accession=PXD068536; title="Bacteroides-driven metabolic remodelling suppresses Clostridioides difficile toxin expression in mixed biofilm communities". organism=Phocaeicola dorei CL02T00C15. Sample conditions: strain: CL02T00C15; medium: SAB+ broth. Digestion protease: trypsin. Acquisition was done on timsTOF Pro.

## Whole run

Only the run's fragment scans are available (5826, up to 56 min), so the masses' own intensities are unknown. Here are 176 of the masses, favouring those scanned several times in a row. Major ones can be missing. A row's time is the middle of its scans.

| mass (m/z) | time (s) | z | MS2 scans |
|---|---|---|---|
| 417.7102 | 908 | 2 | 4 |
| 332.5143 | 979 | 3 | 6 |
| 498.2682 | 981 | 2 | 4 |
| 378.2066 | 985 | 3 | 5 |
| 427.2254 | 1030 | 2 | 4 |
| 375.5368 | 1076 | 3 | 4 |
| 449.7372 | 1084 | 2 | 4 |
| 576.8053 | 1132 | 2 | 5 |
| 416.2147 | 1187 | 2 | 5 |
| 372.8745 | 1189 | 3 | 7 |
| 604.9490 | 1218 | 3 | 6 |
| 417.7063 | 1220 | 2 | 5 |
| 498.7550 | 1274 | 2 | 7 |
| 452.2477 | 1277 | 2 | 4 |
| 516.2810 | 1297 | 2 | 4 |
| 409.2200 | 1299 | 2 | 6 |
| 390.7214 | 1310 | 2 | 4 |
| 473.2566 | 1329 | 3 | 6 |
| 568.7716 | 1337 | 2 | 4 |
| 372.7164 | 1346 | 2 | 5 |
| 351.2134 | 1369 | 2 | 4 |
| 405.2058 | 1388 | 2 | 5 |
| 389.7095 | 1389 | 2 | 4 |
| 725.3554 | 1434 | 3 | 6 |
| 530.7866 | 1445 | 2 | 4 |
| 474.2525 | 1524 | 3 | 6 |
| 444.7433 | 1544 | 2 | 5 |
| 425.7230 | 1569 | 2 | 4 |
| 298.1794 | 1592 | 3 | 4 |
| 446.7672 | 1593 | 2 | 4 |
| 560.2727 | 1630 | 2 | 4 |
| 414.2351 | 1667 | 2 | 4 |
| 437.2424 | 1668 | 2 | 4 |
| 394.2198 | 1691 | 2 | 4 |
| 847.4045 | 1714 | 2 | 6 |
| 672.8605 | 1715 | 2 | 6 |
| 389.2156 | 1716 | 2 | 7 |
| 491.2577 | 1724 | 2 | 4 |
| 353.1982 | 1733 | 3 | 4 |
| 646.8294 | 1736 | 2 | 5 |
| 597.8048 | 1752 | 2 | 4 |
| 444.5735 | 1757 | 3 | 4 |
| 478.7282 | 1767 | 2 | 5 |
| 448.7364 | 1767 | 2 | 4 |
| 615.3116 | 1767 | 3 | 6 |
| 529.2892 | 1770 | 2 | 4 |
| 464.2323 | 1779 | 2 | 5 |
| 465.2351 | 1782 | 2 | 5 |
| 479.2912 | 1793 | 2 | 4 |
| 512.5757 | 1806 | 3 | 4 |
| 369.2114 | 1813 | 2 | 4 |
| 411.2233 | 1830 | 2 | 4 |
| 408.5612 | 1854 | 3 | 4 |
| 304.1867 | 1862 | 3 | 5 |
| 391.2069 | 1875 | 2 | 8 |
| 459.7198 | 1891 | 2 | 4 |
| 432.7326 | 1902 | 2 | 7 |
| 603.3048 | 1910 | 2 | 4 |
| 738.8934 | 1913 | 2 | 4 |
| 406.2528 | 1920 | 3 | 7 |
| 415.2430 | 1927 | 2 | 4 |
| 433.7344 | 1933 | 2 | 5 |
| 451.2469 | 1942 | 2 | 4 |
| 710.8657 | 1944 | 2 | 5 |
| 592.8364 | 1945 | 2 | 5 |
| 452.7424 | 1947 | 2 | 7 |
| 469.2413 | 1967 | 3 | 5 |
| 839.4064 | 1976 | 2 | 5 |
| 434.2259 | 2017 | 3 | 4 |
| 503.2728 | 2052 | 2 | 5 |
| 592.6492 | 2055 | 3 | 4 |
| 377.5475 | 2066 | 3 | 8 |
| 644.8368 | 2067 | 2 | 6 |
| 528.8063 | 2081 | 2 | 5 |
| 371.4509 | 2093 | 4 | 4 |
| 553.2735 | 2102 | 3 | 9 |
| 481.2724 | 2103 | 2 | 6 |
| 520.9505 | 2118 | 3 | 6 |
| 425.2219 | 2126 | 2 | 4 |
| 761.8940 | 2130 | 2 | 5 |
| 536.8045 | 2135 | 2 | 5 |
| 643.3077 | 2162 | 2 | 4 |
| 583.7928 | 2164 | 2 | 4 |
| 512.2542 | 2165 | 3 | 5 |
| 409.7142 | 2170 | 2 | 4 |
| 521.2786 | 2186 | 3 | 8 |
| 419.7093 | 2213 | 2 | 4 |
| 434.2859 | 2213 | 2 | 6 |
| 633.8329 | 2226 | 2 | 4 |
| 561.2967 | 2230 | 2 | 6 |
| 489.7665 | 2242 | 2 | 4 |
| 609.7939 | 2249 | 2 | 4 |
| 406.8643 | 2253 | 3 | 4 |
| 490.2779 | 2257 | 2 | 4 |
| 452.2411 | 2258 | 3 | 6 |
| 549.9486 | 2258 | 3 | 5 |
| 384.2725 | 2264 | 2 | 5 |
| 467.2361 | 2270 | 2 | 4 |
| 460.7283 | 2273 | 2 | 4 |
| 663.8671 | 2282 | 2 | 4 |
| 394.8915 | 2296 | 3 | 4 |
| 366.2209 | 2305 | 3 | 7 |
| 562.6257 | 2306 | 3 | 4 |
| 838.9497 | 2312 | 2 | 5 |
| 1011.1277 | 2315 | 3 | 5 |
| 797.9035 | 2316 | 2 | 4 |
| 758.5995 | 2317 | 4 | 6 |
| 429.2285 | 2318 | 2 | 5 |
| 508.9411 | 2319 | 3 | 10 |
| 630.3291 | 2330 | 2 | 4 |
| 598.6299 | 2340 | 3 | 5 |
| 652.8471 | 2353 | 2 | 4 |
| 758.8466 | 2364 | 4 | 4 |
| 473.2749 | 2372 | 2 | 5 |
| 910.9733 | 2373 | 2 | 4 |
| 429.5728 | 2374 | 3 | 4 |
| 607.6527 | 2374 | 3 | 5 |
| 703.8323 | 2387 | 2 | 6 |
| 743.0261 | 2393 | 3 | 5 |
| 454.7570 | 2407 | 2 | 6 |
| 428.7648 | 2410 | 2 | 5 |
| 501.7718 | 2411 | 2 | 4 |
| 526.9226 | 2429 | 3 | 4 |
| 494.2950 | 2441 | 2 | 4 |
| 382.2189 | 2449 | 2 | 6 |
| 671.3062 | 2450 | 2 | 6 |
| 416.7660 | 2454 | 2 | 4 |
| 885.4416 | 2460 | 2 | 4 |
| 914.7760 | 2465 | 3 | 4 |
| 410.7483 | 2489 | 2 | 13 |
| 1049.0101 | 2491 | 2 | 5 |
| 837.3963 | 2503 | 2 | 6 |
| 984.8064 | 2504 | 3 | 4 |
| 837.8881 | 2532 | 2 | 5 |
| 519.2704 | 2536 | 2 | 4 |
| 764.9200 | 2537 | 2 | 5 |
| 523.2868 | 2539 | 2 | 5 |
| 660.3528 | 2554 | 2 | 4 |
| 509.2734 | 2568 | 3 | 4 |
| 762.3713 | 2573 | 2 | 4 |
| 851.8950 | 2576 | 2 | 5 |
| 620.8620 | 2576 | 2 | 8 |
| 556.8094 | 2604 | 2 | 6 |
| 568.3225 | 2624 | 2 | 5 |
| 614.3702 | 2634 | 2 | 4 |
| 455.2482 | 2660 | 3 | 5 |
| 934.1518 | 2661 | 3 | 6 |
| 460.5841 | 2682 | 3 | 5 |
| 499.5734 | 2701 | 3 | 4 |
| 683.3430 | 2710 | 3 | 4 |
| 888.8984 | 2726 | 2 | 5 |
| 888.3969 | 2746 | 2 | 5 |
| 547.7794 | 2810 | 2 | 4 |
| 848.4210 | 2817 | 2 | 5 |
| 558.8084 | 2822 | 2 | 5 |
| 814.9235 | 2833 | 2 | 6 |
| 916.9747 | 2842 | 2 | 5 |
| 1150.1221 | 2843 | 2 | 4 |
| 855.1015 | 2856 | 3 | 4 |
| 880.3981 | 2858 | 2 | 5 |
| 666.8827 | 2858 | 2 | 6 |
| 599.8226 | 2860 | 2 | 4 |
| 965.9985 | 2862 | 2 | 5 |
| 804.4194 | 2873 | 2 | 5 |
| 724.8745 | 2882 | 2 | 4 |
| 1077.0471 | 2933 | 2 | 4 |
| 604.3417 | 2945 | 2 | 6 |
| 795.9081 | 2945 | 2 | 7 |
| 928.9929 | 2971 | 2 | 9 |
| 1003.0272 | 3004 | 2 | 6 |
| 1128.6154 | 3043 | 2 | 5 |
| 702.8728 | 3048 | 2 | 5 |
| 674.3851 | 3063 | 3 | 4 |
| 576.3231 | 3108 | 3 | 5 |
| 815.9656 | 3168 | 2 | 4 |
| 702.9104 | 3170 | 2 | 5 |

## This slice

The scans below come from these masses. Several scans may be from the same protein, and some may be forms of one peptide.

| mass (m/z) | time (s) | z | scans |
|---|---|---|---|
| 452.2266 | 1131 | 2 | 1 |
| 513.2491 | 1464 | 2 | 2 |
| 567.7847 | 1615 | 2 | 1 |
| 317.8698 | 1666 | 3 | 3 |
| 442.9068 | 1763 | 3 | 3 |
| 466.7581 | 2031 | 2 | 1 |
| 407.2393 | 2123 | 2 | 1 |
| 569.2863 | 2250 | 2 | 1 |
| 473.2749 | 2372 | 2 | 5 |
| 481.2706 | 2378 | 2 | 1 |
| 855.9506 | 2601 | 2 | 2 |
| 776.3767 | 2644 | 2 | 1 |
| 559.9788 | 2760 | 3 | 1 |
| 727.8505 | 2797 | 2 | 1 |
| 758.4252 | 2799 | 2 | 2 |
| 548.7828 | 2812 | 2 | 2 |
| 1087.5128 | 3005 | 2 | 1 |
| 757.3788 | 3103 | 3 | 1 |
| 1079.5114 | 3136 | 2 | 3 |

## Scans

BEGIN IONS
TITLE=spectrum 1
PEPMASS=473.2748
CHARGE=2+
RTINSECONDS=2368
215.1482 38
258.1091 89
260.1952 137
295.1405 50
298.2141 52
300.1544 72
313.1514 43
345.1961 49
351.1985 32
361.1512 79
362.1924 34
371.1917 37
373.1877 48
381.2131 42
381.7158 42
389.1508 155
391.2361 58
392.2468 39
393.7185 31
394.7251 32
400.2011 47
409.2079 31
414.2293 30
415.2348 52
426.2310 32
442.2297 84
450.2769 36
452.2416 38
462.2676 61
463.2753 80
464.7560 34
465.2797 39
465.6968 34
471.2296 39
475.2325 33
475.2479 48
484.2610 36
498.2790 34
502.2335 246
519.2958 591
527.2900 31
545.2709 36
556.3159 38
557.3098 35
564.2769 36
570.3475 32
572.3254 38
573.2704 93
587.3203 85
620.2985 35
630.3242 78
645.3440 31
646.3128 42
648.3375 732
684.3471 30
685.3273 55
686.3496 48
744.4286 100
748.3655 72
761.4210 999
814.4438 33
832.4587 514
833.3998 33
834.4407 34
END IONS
Likeliest peptide: LALEGAMIK
Est. probability: 0.99
Labelled peaks: 260.20 -> y(2); 391.24 -> y(3); 462.27 -> y(4); 519.30 -> y(5); 648.34 -> y(6); 761.42 -> y(7); 381.21 -> y(7)++; 832.46 -> y(8); 298.21 -> b(3); 686.35 -> b(7); 630.32 -> y(6)-H2O; 814.44 -> y(8)-H2O; 464.76 -> precursor-NH3++; 258.11 -> internal EGA; 300.15 -> internal LEG; 371.19 -> internal ALEG; 373.19 -> internal GAMI; 389.15 -> internal EGAM

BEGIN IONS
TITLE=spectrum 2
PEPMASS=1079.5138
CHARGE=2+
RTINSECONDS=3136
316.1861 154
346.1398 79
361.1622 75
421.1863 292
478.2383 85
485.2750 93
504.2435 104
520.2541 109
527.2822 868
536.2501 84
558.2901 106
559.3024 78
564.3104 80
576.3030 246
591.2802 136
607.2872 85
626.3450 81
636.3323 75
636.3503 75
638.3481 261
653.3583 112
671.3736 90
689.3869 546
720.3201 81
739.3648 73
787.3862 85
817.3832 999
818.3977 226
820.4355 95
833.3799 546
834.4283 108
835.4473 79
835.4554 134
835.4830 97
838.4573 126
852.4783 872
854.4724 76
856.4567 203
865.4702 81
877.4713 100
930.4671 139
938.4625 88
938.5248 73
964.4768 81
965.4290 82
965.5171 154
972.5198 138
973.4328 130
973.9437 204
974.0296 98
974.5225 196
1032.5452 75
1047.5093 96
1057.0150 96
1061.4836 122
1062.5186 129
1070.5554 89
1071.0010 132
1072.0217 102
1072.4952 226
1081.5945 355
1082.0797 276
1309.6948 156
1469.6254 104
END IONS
Likeliest peptide: LVFSEIYM(ox)NDLPEAVMDR
Est. probability: 0.99
Labelled peaks: 421.19 -> y(3); 520.25 -> y(4); 591.28 -> y(5); 720.32 -> y(6); 817.38 -> y(7); 930.47 -> y(8); 1469.63 -> y(12); 973.43 -> y(16)++; 576.30 -> b(5); 689.39 -> b(6); 558.29 -> b(5)-H2O; 671.37 -> b(6)-H2O; 834.43 -> b(7)-H2O; 1047.51 -> precursor-CH4SO++; 1071.00 -> precursor-NH3++; 346.14 -> internal VMD

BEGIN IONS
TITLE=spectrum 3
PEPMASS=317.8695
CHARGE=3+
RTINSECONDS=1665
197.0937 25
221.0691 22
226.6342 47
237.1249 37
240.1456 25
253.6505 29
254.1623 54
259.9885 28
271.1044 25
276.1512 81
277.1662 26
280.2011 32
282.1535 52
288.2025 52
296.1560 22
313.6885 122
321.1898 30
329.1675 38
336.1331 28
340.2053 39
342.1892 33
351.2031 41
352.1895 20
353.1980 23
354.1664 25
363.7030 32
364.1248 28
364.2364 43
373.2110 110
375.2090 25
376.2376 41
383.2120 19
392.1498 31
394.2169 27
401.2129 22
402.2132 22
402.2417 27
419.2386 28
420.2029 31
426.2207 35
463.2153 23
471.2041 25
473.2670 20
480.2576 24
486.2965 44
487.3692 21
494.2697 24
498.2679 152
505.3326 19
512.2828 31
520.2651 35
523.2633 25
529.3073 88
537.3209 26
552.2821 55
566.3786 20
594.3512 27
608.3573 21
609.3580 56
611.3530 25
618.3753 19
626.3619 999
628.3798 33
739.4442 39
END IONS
Likeliest peptide: VLLPRPEK
Est. probability: 0.98
Labelled peaks: 276.15 -> y(2); 373.21 -> y(3); 529.31 -> y(4); 626.36 -> y(5); 313.69 -> y(5)++; 739.44 -> y(6); 512.28 -> y(4)-NH3; 608.36 -> y(5)-H2O; 254.16 -> internal PR; 480.26 -> internal PRPE

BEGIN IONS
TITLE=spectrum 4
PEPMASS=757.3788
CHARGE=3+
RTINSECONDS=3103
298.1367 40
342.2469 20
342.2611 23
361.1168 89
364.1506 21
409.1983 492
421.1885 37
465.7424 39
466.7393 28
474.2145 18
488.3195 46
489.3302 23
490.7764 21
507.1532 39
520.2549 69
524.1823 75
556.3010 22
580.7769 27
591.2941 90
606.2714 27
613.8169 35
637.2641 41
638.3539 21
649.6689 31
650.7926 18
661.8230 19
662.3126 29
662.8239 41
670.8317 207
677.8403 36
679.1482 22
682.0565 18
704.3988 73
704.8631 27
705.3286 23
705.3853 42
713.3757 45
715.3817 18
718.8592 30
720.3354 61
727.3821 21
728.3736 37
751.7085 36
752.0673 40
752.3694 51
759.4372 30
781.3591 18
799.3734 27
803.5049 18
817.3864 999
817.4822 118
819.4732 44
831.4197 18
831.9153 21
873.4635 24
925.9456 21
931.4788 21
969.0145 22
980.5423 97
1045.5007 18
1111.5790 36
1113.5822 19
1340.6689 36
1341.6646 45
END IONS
Compared with scan 2, the neutral mass is about 112.10 Da heavier. Recurring here: scan 2's y(3), y(4), y(5), y(6) and y(7).
Likeliest peptide: KLVFSEIYMNDLPEAVMDR
Est. probability: 0.99
Labelled peaks: 421.19 -> y(3); 520.25 -> y(4); 591.29 -> y(5); 720.34 -> y(6); 817.39 -> y(7); 409.20 -> y(7)++; 465.74 -> y(8)++; 1045.50 -> y(9); 488.32 -> b(4); 704.40 -> b(6); 817.48 -> b(7); 980.54 -> b(8); 490.78 -> b(8)++; 1111.58 -> b(9); 556.30 -> b(9)++; 1340.67 -> b(11); 670.83 -> b(11)++; 727.38 -> b(12)++; 799.37 -> y(7)-H2O; 661.82 -> b(11)-H2O++; 662.31 -> b(11)-NH3++; 718.86 -> b(12)-NH3++; 831.42 -> b(14)-H2O++; 831.92 -> b(14)-NH3++; 751.71 -> precursor-NH3+++; 361.12 -> internal MND; 364.15 -> internal FSE; 524.18 -> internal YMND; 1341.66 -> b(11) isotope

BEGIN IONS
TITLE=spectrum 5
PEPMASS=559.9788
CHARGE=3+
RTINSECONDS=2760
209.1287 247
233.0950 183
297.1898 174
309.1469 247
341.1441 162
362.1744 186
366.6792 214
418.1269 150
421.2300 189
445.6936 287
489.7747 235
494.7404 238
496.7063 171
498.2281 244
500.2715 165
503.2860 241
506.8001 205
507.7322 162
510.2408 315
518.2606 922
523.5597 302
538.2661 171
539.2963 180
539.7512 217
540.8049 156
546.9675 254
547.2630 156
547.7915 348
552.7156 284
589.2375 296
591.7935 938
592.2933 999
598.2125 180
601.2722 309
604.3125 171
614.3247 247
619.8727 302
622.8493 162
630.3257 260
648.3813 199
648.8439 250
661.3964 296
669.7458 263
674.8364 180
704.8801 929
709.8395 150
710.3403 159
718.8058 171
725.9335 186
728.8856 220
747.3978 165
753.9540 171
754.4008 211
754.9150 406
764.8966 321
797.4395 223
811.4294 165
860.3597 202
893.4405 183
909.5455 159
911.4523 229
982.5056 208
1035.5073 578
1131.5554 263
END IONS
Likeliest peptide: GIVLLFPNEEQYKK
Est. probability: 0.90
Labelled peaks: 1035.51 -> y(8); 518.26 -> y(8)++; 591.79 -> y(9)++; 704.88 -> y(11)++; 754.40 -> y(12)++; 341.14 -> internal PNE; 592.29 -> y(9)++ isotope

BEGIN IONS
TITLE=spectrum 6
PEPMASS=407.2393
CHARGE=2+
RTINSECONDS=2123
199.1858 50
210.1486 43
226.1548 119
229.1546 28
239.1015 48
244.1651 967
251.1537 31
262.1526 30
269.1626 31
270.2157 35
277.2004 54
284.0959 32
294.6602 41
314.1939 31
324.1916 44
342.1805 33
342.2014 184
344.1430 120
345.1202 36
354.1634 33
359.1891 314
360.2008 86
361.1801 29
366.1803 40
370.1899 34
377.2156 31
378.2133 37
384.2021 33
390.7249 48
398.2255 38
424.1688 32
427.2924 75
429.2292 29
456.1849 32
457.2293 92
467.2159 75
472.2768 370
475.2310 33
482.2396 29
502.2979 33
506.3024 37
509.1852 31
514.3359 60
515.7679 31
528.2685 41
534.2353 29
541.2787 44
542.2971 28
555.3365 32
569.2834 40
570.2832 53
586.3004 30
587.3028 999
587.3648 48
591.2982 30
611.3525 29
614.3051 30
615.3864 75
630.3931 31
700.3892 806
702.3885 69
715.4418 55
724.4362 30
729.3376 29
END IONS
Likeliest peptide: LLDIDPK
Est. probability: 0.99
Labelled peaks: 244.17 -> y(2); 359.19 -> y(3); 472.28 -> y(4); 587.30 -> y(5); 700.39 -> y(6); 342.20 -> b(3); 226.15 -> y(2)-H2O; 342.18 -> y(6)-NH3++; 324.19 -> b(3)-H2O; 344.14 -> internal DID; 457.23 -> internal LDID

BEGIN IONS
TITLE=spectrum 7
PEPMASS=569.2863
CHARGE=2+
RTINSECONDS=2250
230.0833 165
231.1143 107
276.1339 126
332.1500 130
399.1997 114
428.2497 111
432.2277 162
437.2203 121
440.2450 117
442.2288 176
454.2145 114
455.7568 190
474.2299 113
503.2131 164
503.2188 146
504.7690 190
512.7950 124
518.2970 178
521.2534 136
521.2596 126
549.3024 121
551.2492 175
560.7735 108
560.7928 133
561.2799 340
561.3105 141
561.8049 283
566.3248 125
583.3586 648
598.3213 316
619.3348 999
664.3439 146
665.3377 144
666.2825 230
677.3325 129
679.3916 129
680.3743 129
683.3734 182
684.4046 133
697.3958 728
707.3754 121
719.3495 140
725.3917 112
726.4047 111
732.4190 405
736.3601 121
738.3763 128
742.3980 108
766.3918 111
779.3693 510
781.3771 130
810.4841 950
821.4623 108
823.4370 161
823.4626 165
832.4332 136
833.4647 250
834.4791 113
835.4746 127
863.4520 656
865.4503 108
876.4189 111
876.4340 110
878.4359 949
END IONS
Likeliest peptide: none found

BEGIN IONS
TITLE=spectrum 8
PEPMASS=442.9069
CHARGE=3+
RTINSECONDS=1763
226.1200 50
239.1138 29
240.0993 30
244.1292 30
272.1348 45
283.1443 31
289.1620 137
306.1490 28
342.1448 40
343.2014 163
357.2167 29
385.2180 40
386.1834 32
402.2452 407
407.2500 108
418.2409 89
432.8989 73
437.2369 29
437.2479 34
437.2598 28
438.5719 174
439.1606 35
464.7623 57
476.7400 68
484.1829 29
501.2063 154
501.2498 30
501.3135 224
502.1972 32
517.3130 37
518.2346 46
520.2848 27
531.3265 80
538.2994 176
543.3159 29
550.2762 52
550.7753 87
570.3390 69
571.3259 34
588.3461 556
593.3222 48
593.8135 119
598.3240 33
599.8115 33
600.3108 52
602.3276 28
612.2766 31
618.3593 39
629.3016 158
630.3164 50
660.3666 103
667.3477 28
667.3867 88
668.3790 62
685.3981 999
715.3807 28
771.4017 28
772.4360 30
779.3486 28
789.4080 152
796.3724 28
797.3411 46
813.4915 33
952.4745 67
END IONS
Likeliest peptide: KVFYEELKDR
Est. probability: 0.99
Labelled peaks: 418.24 -> y(3); 531.33 -> y(4); 660.37 -> y(5); 789.41 -> y(6); 952.47 -> y(7); 476.74 -> y(7)++; 550.28 -> y(8)++; 599.81 -> y(9)++; 538.30 -> b(4); 667.35 -> b(5); 796.37 -> b(6); 272.13 -> y(2)-H2O; 771.40 -> y(6)-H2O; 520.28 -> b(4)-H2O; 779.35 -> b(6)-NH3; 437.24 -> precursor-NH3+++

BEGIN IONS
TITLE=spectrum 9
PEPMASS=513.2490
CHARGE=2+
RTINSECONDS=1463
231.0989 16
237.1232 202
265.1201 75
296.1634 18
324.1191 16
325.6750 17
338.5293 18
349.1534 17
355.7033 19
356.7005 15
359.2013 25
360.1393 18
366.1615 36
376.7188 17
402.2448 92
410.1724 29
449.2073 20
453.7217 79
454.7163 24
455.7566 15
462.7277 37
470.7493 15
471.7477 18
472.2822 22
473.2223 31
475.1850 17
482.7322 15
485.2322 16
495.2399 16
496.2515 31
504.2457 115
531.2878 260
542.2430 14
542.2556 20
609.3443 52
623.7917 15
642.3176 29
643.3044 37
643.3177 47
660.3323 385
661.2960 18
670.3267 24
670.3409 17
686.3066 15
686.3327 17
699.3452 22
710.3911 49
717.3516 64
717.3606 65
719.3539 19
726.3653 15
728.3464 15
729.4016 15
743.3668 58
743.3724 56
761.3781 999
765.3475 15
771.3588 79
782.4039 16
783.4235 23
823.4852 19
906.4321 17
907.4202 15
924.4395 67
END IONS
Likeliest peptide: TYTEENLR
Est. probability: 0.99
Labelled peaks: 402.24 -> y(3); 531.29 -> y(4); 660.33 -> y(5); 761.38 -> y(6); 924.44 -> y(7); 462.73 -> y(7)++; 265.12 -> b(2); 366.16 -> b(3); 642.32 -> y(5)-H2O; 643.30 -> y(5)-NH3; 743.37 -> y(6)-H2O; 906.43 -> y(7)-H2O; 907.42 -> y(7)-NH3; 453.72 -> y(7)-H2O++; 237.12 -> a(2); 504.25 -> precursor-H2O++; 231.10 -> internal TE; 360.14 -> internal TEE

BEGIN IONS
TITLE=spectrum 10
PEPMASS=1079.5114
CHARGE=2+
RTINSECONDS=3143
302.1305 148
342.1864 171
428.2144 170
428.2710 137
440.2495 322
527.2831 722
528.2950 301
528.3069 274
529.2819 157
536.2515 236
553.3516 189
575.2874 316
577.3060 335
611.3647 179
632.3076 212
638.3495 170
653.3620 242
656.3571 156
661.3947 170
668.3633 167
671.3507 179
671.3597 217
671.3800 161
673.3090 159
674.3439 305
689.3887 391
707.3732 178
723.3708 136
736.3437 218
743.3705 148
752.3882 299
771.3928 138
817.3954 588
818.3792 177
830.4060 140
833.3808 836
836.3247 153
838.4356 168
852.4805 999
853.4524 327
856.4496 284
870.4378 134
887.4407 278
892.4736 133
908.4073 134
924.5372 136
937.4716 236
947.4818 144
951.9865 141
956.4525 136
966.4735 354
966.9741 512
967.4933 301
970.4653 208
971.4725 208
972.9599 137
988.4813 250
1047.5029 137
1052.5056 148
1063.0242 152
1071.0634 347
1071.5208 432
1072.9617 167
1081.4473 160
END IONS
Likeliest peptide: LVFSEIYMNDLPEAVM(ox)DR
Est. probability: 0.45
Could also be: LVFSEIYM(ox)NDLPEAVMDR 0.10
The peaks do not settle the modification site.
Labelled peaks for the first candidate: 536.25 -> y(4); 736.34 -> y(6); 833.38 -> y(7); 689.39 -> b(6); 671.38 -> b(6)-H2O; 661.39 -> a(6)

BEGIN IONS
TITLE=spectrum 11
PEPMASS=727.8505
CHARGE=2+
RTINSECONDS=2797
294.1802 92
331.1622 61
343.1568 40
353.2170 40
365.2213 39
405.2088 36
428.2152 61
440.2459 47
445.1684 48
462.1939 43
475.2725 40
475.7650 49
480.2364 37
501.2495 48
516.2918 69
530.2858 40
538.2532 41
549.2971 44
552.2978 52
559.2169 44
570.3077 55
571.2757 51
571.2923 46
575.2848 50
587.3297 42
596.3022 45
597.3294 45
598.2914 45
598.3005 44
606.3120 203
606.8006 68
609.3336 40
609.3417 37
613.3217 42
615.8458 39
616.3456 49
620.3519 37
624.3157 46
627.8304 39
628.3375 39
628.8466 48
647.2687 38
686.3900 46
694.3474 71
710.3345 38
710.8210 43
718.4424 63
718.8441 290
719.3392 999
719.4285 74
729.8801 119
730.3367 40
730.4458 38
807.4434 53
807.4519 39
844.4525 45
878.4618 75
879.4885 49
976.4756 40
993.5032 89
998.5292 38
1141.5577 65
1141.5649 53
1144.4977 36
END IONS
Likeliest peptide: QDAFDAIRDEFK
Est. probability: 0.99
Labelled peaks: 294.18 -> y(2); 538.25 -> y(4); 694.35 -> y(5); 807.44 -> y(6); 878.46 -> y(7); 993.50 -> y(8); 606.31 -> y(10)++; 462.19 -> b(4); 405.21 -> y(3)-H2O; 976.48 -> y(8)-NH3; 445.17 -> b(4)-NH3; 559.22 -> b(5)-H2O; 1144.50 -> b(10)-NH3; 718.84 -> precursor-H2O++; 719.34 -> precursor-NH3++

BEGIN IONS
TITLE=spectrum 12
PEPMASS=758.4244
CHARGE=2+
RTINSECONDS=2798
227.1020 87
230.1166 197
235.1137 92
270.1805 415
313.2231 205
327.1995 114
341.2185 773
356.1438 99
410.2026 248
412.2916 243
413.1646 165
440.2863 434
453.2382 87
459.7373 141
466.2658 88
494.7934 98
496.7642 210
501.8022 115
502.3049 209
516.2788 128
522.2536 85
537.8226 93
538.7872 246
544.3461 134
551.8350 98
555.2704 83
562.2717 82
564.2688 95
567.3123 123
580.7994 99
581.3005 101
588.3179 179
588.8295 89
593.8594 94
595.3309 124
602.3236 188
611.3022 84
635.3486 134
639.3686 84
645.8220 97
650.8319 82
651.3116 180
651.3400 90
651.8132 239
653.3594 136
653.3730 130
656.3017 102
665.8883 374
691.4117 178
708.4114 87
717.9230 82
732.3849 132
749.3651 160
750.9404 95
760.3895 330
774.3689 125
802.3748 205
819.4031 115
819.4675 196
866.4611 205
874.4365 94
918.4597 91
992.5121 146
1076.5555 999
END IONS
Likeliest peptide: GIVAVPEVGEVYVGK
Est. probability: 0.90
Labelled peaks: 466.27 -> y(4); 1076.56 -> y(10); 538.79 -> y(10)++; 588.32 -> y(11)++; 270.18 -> b(3); 341.22 -> b(4); 440.29 -> b(5); 313.22 -> a(4); 412.29 -> a(5); 611.30 -> internal PEVGEV

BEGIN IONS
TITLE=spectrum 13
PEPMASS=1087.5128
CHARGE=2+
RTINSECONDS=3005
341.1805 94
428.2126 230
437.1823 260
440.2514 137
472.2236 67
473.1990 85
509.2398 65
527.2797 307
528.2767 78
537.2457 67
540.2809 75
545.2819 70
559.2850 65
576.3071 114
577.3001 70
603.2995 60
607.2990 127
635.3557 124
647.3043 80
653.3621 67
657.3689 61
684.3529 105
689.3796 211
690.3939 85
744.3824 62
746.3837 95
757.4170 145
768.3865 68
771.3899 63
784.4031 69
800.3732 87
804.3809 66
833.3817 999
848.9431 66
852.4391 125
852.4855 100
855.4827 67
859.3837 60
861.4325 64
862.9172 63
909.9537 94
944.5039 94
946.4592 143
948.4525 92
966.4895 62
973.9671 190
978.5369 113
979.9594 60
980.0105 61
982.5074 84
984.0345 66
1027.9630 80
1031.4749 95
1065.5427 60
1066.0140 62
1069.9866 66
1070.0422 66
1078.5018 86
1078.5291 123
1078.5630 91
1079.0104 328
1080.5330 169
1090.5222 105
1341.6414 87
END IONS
Relative to scan 2, this peptide measures about 16.00 Da heavier. Recurring here: scan 2's b(5) and b(6). Moved by the same mass: scan 2's y(3) to 437.18, y(7) to 833.38, y(8) to 946.46.
Likeliest peptide: LVFSEIYM(ox)NDLPEAVM(ox)DR
Est. probability: 0.90
Labelled peaks: 437.18 -> y(3); 833.38 -> y(7); 946.46 -> y(8); 576.31 -> b(5); 689.38 -> b(6); 852.44 -> b(7); 1341.64 -> b(11); 1078.50 -> precursor-H2O++; 1079.01 -> precursor-NH3++

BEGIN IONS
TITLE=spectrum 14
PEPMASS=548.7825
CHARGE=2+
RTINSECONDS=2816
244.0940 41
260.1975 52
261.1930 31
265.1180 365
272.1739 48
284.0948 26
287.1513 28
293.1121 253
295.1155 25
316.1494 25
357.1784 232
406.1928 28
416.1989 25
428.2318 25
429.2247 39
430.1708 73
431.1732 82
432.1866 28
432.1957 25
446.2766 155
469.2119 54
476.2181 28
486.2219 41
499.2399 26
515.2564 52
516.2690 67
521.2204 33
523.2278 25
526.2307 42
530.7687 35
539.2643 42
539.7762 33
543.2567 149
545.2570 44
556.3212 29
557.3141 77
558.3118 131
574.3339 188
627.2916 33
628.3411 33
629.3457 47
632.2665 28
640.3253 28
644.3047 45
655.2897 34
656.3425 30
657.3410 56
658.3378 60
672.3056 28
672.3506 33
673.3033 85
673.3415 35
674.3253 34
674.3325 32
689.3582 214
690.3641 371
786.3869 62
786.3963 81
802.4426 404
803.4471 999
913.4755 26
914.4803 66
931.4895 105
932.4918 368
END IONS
Likeliest peptide: no confident match
Part of the spectrum fits: YELDQWLK, charge 2, m/z 547.78; its peaks: 260.20 -> y(2); 293.11 -> b(2); 446.28 -> y(3); 521.22 -> b(4); 574.33 -> y(4); 689.36 -> y(5); 802.44 -> y(6); 931.49 -> y(7)

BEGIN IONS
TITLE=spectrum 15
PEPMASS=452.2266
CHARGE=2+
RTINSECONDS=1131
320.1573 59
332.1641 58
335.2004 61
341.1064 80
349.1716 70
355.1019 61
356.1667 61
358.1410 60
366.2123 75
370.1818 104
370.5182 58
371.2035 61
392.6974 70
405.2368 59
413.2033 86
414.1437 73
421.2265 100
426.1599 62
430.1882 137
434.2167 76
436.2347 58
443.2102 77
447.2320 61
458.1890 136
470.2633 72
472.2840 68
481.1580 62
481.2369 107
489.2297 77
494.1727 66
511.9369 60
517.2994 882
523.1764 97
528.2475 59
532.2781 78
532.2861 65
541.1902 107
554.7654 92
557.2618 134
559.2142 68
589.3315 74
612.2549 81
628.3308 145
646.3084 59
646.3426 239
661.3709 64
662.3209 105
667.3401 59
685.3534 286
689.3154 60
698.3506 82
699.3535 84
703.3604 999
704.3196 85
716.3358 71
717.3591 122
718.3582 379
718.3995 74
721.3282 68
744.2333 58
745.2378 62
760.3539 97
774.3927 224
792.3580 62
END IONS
Likeliest peptide: EAGEGDVVK
Est. probability: 0.99
Labelled peaks: 517.30 -> y(5); 646.34 -> y(6); 703.36 -> y(7); 774.39 -> y(8); 628.33 -> y(6)-H2O; 685.35 -> y(7)-H2O; 426.16 -> b(5)-H2O; 541.19 -> b(6)-H2O

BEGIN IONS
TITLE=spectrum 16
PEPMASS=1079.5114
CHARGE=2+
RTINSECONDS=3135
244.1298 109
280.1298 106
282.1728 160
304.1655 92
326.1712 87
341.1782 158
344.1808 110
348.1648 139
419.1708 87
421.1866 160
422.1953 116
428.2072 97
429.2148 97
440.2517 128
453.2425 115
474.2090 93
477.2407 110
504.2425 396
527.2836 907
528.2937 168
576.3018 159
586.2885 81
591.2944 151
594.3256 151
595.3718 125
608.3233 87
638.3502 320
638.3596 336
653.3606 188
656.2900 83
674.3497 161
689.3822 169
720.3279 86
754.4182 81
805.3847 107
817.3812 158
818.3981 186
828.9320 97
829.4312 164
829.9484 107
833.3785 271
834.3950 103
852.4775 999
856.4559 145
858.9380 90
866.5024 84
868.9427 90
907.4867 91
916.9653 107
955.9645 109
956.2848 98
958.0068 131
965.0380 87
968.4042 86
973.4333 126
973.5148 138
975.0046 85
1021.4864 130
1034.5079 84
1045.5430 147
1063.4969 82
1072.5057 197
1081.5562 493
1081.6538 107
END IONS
The same precursor as scan 2 and at about the same time. The peaks in common include scan 2's b(5), b(6), y(3), y(5), y(6), y(7) and y(16)++.
Likeliest peptide: LVFSEIYM(ox)NDLPEAVMDR
Est. probability: 0.90
Labelled peaks: 421.19 -> y(3); 591.29 -> y(5); 720.33 -> y(6); 817.38 -> y(7); 973.43 -> y(16)++; 576.30 -> b(5); 689.38 -> b(6)

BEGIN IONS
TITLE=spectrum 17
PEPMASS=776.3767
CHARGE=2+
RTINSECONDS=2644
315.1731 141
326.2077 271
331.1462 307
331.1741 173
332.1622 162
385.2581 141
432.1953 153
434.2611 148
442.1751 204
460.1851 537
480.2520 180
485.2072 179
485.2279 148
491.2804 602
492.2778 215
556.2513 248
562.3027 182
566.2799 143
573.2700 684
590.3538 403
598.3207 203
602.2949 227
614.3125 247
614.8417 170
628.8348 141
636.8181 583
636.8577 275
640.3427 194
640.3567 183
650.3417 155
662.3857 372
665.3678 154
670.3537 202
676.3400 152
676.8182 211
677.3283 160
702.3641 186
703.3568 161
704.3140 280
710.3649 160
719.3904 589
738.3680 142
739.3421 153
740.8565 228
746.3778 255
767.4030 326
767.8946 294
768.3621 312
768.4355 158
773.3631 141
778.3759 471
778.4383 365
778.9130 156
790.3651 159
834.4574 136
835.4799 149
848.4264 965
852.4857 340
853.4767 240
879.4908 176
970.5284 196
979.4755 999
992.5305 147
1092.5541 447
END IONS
Likeliest peptide: AQMELMEEVGSTVK
Est. probability: 0.99
Labelled peaks: 434.26 -> y(4); 491.28 -> y(5); 590.35 -> y(6); 719.39 -> y(7); 848.43 -> y(8); 979.48 -> y(9); 1092.55 -> y(10); 676.82 -> y(12)++; 740.86 -> y(13)++; 331.15 -> b(3); 460.19 -> b(4); 573.27 -> b(5); 704.31 -> b(6); 702.36 -> y(7)-NH3; 602.29 -> y(11)-H2O++; 442.18 -> b(4)-H2O; 556.25 -> b(5)-NH3

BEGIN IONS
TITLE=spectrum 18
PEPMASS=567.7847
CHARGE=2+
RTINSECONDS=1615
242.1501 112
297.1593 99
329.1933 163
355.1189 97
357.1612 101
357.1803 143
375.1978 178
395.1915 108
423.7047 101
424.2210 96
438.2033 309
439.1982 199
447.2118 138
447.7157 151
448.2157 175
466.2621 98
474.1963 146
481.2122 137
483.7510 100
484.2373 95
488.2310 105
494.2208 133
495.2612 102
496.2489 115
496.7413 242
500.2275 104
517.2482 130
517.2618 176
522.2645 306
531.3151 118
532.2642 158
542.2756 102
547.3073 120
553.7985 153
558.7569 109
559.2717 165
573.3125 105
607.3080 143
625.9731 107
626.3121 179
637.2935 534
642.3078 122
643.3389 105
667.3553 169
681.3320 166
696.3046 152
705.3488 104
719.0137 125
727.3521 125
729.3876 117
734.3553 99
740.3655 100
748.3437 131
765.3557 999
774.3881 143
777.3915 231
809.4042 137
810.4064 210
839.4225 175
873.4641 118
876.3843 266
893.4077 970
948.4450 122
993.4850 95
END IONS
Likeliest peptide: AAVQQDFEAR
Est. probability: 0.99
Labelled peaks: 375.20 -> y(3); 522.26 -> y(4); 637.29 -> y(5); 765.36 -> y(6); 893.41 -> y(7); 447.21 -> y(7)++; 496.74 -> y(8)++; 532.26 -> y(9)++; 242.15 -> b(3); 876.38 -> y(7)-NH3; 438.20 -> y(7)-H2O++; 488.23 -> y(8)-NH3++; 559.27 -> precursor-NH3++; 447.72 -> y(7)++ isotope

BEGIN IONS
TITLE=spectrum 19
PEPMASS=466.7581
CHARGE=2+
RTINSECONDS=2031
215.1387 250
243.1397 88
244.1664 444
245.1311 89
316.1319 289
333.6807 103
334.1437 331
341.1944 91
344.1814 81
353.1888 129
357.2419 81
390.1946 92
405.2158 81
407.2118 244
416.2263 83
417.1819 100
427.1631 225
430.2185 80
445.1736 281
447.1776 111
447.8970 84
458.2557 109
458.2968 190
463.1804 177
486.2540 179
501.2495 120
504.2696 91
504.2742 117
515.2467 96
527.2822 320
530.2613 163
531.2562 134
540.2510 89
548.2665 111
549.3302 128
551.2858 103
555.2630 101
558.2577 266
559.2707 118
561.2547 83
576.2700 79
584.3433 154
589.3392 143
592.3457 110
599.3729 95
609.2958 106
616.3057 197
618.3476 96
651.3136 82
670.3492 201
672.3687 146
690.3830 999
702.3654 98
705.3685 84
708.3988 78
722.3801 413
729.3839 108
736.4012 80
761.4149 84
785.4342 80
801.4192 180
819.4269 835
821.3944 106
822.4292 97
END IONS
Likeliest peptide: IETMTIPK
Est. probability: 0.99
Labelled peaks: 244.17 -> y(2); 458.30 -> y(4); 589.34 -> y(5); 690.38 -> y(6); 819.43 -> y(7); 344.18 -> b(3); 576.27 -> b(5); 672.37 -> y(6)-H2O; 801.42 -> y(7)-H2O; 558.26 -> b(5)-H2O; 215.14 -> a(2); 316.13 -> internal TMT-H2O; 334.14 -> internal TMT

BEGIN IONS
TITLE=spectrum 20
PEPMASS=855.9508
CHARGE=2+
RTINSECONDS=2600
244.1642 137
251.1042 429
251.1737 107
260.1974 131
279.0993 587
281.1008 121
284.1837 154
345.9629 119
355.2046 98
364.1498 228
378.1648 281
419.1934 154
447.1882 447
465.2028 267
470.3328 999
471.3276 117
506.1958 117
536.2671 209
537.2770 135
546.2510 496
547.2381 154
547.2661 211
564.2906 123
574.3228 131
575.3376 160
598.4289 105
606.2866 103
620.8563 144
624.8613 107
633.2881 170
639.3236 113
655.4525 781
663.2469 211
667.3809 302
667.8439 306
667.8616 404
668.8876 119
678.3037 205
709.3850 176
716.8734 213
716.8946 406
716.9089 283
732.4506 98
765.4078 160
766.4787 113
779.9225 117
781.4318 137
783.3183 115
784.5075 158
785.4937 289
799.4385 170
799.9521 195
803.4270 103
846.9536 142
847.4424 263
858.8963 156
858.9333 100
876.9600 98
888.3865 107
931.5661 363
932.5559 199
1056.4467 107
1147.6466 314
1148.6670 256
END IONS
Likeliest peptide: DYVSVSEFEGKPILK
Est. probability: 0.99
Labelled peaks: 260.20 -> y(2); 470.33 -> y(4); 598.43 -> y(5); 655.45 -> y(6); 784.51 -> y(7); 931.57 -> y(8); 1147.65 -> y(10); 574.32 -> y(10)++; 667.38 -> y(12)++; 716.91 -> y(13)++; 279.10 -> b(2); 378.16 -> b(3); 465.20 -> b(4); 1056.45 -> b(9); 766.48 -> y(7)-H2O; 447.19 -> b(4)-H2O; 546.25 -> b(5)-H2O; 633.29 -> b(6)-H2O; 251.10 -> a(2); 846.95 -> precursor-H2O++; 847.44 -> precursor-NH3++; 364.15 -> internal SEF

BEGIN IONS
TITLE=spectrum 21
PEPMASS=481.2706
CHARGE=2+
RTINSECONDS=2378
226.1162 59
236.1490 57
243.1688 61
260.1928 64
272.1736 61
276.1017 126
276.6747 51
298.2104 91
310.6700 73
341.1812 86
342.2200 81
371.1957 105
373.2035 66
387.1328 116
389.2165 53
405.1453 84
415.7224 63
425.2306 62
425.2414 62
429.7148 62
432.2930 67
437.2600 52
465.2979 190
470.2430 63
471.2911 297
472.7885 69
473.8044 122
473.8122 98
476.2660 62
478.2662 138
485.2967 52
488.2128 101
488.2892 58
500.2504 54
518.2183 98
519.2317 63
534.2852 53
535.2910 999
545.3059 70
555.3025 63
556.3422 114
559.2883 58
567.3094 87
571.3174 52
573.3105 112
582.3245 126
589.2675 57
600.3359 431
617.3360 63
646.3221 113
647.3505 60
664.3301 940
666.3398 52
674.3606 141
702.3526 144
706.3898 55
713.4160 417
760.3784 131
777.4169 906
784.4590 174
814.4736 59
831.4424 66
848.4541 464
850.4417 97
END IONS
Against scan 1, this peptide measures about 15.99 Da heavier. The peaks in common include that scan's b(3) and y(2). Moved by the same mass: that scan's b(7) to 702.35, y(4) to 478.27, y(5) to 535.29, y(6) to 664.33, y(7) to 777.42.
Likeliest peptide: LALEGAM(ox)IK
Est. probability: 0.99
Labelled peaks: 260.19 -> y(2); 478.27 -> y(4); 535.29 -> y(5); 664.33 -> y(6); 777.42 -> y(7); 389.22 -> y(7)++; 848.45 -> y(8); 298.21 -> b(3); 702.35 -> b(7); 243.17 -> y(2)-NH3; 471.29 -> y(5)-CH4SO; 600.34 -> y(6)-CH4SO; 646.32 -> y(6)-H2O; 713.42 -> y(7)-CH4SO; 760.38 -> y(7)-NH3; 784.46 -> y(8)-CH4SO; 831.44 -> y(8)-NH3; 415.72 -> y(8)-H2O++; 276.10 -> internal GAM(ox); 405.15 -> internal EGAM(ox)

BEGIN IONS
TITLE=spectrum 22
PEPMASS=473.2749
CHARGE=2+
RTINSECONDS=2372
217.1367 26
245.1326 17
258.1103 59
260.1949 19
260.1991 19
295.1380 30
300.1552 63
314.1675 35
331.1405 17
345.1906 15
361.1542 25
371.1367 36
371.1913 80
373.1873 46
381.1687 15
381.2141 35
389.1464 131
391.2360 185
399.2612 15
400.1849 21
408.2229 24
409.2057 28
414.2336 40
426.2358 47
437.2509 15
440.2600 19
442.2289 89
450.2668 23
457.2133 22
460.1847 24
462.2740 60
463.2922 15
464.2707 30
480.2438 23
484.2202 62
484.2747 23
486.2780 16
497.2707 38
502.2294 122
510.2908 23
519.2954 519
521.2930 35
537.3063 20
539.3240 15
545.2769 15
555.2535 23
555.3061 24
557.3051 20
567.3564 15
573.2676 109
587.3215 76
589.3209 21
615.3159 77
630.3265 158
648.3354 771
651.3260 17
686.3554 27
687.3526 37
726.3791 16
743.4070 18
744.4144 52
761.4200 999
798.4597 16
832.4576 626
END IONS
Same precursor as scan 1 and at about the same time. Shared peaks include that scan's y(2), y(3), y(4), y(5), y(6), y(7), y(7)++ and y(8).
Likeliest peptide: LALEGAMIK
Est. probability: 0.99
Labelled peaks: 260.19 -> y(2); 391.24 -> y(3); 462.27 -> y(4); 519.30 -> y(5); 648.34 -> y(6); 761.42 -> y(7); 381.21 -> y(7)++; 832.46 -> y(8); 484.27 -> b(5); 555.31 -> b(6); 686.36 -> b(7); 630.33 -> y(6)-H2O; 743.41 -> y(7)-H2O; 408.22 -> y(8)-NH3++; 537.31 -> b(6)-H2O; 464.27 -> precursor-H2O++; 217.14 -> internal MI-CO; 245.13 -> internal MI; 300.16 -> internal LEG; 314.17 -> internal ALE; 371.19 -> internal ALEG; 373.19 -> internal GAMI; 389.15 -> internal EGAM

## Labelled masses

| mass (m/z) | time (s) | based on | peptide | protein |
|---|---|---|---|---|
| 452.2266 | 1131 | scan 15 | EAGEGDVVK | Fumarate hydratase class I (A0A076IRW1) |
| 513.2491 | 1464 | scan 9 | TYTEENLR | Fumarate hydratase class I (A0A076IRW1) |
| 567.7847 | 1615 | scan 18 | AAVQQDFEAR | Transglutaminase domain-containing protein (A0AAE4LZI8) |
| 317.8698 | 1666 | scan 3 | VLLPRPEK | pnp |
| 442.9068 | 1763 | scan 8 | KVFYEELKDR | Transglutaminase domain-containing protein (A0AAE4LZI8) |
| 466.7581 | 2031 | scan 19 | IETMTIPK | pnp |
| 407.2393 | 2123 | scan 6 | LLDIDPK | pnp |
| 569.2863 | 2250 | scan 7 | no label | - |
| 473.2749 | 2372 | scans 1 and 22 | LALEGAMIK | PepSY domain-containing protein (A0AAX2R431) |
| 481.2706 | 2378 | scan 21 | LALEGAM(ox)IK | PepSY domain-containing protein (A0AAX2R431) |
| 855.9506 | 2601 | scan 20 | DYVSVSEFEGKPILK | Fumarate hydratase class I (A0A076IRW1) |
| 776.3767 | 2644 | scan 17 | AQMELMEEVGSTVK | pnp |
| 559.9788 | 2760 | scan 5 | GIVLLFPNEEQYKK | Transglutaminase domain-containing protein (A0AAE4LZI8) |
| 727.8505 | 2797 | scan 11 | QDAFDAIRDEFK | pnp |
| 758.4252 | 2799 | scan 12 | GIVAVPEVGEVYVGK | pnp |
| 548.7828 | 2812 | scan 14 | no label | - |
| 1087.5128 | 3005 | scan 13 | LVFSEIYM(ox)NDLPEAVM(ox)DR | PepSY domain-containing protein (A0AAX2R431) |
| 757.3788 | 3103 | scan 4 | KLVFSEIYMNDLPEAVMDR | PepSY domain-containing protein (A0AAX2R431) |
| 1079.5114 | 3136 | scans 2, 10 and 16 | LVFSEIYM(ox)NDLPEAVMDR | PepSY domain-containing protein (A0AAX2R431) |

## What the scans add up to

- Scans 1, 2, 4, 13, 16, 21 and 22: 3 peptides of PepSY domain-containing protein (E1J06_09385, A0AAX2R431). These scans cover residues 39-66 of its 104 residues. Scan 10 may belong here too.
- Scans 3, 6, 11, 12, 17 and 19: 6 peptides of Polyribonucleotide nucleotidyltransferase (pnp, A0AA37KL73). These scans cover residues 236-249, 288-299, 576-583, 638-652, 701-707 and 717-724 of its 728 residues.
- Scans 5, 8 and 18: 3 peptides of Transglutaminase domain-containing protein (RVH45_23580, A0AAE4LZI8). These scans cover residues 33-42, 131-140 and 801-814 of its 887 residues.
- Scans 9, 15 and 20: 3 peptides of Fumarate hydratase class I (CE91St7_21190, A0A076IRW1). These scans cover residues 27-41, 138-145 and 352-360 of its 547 residues.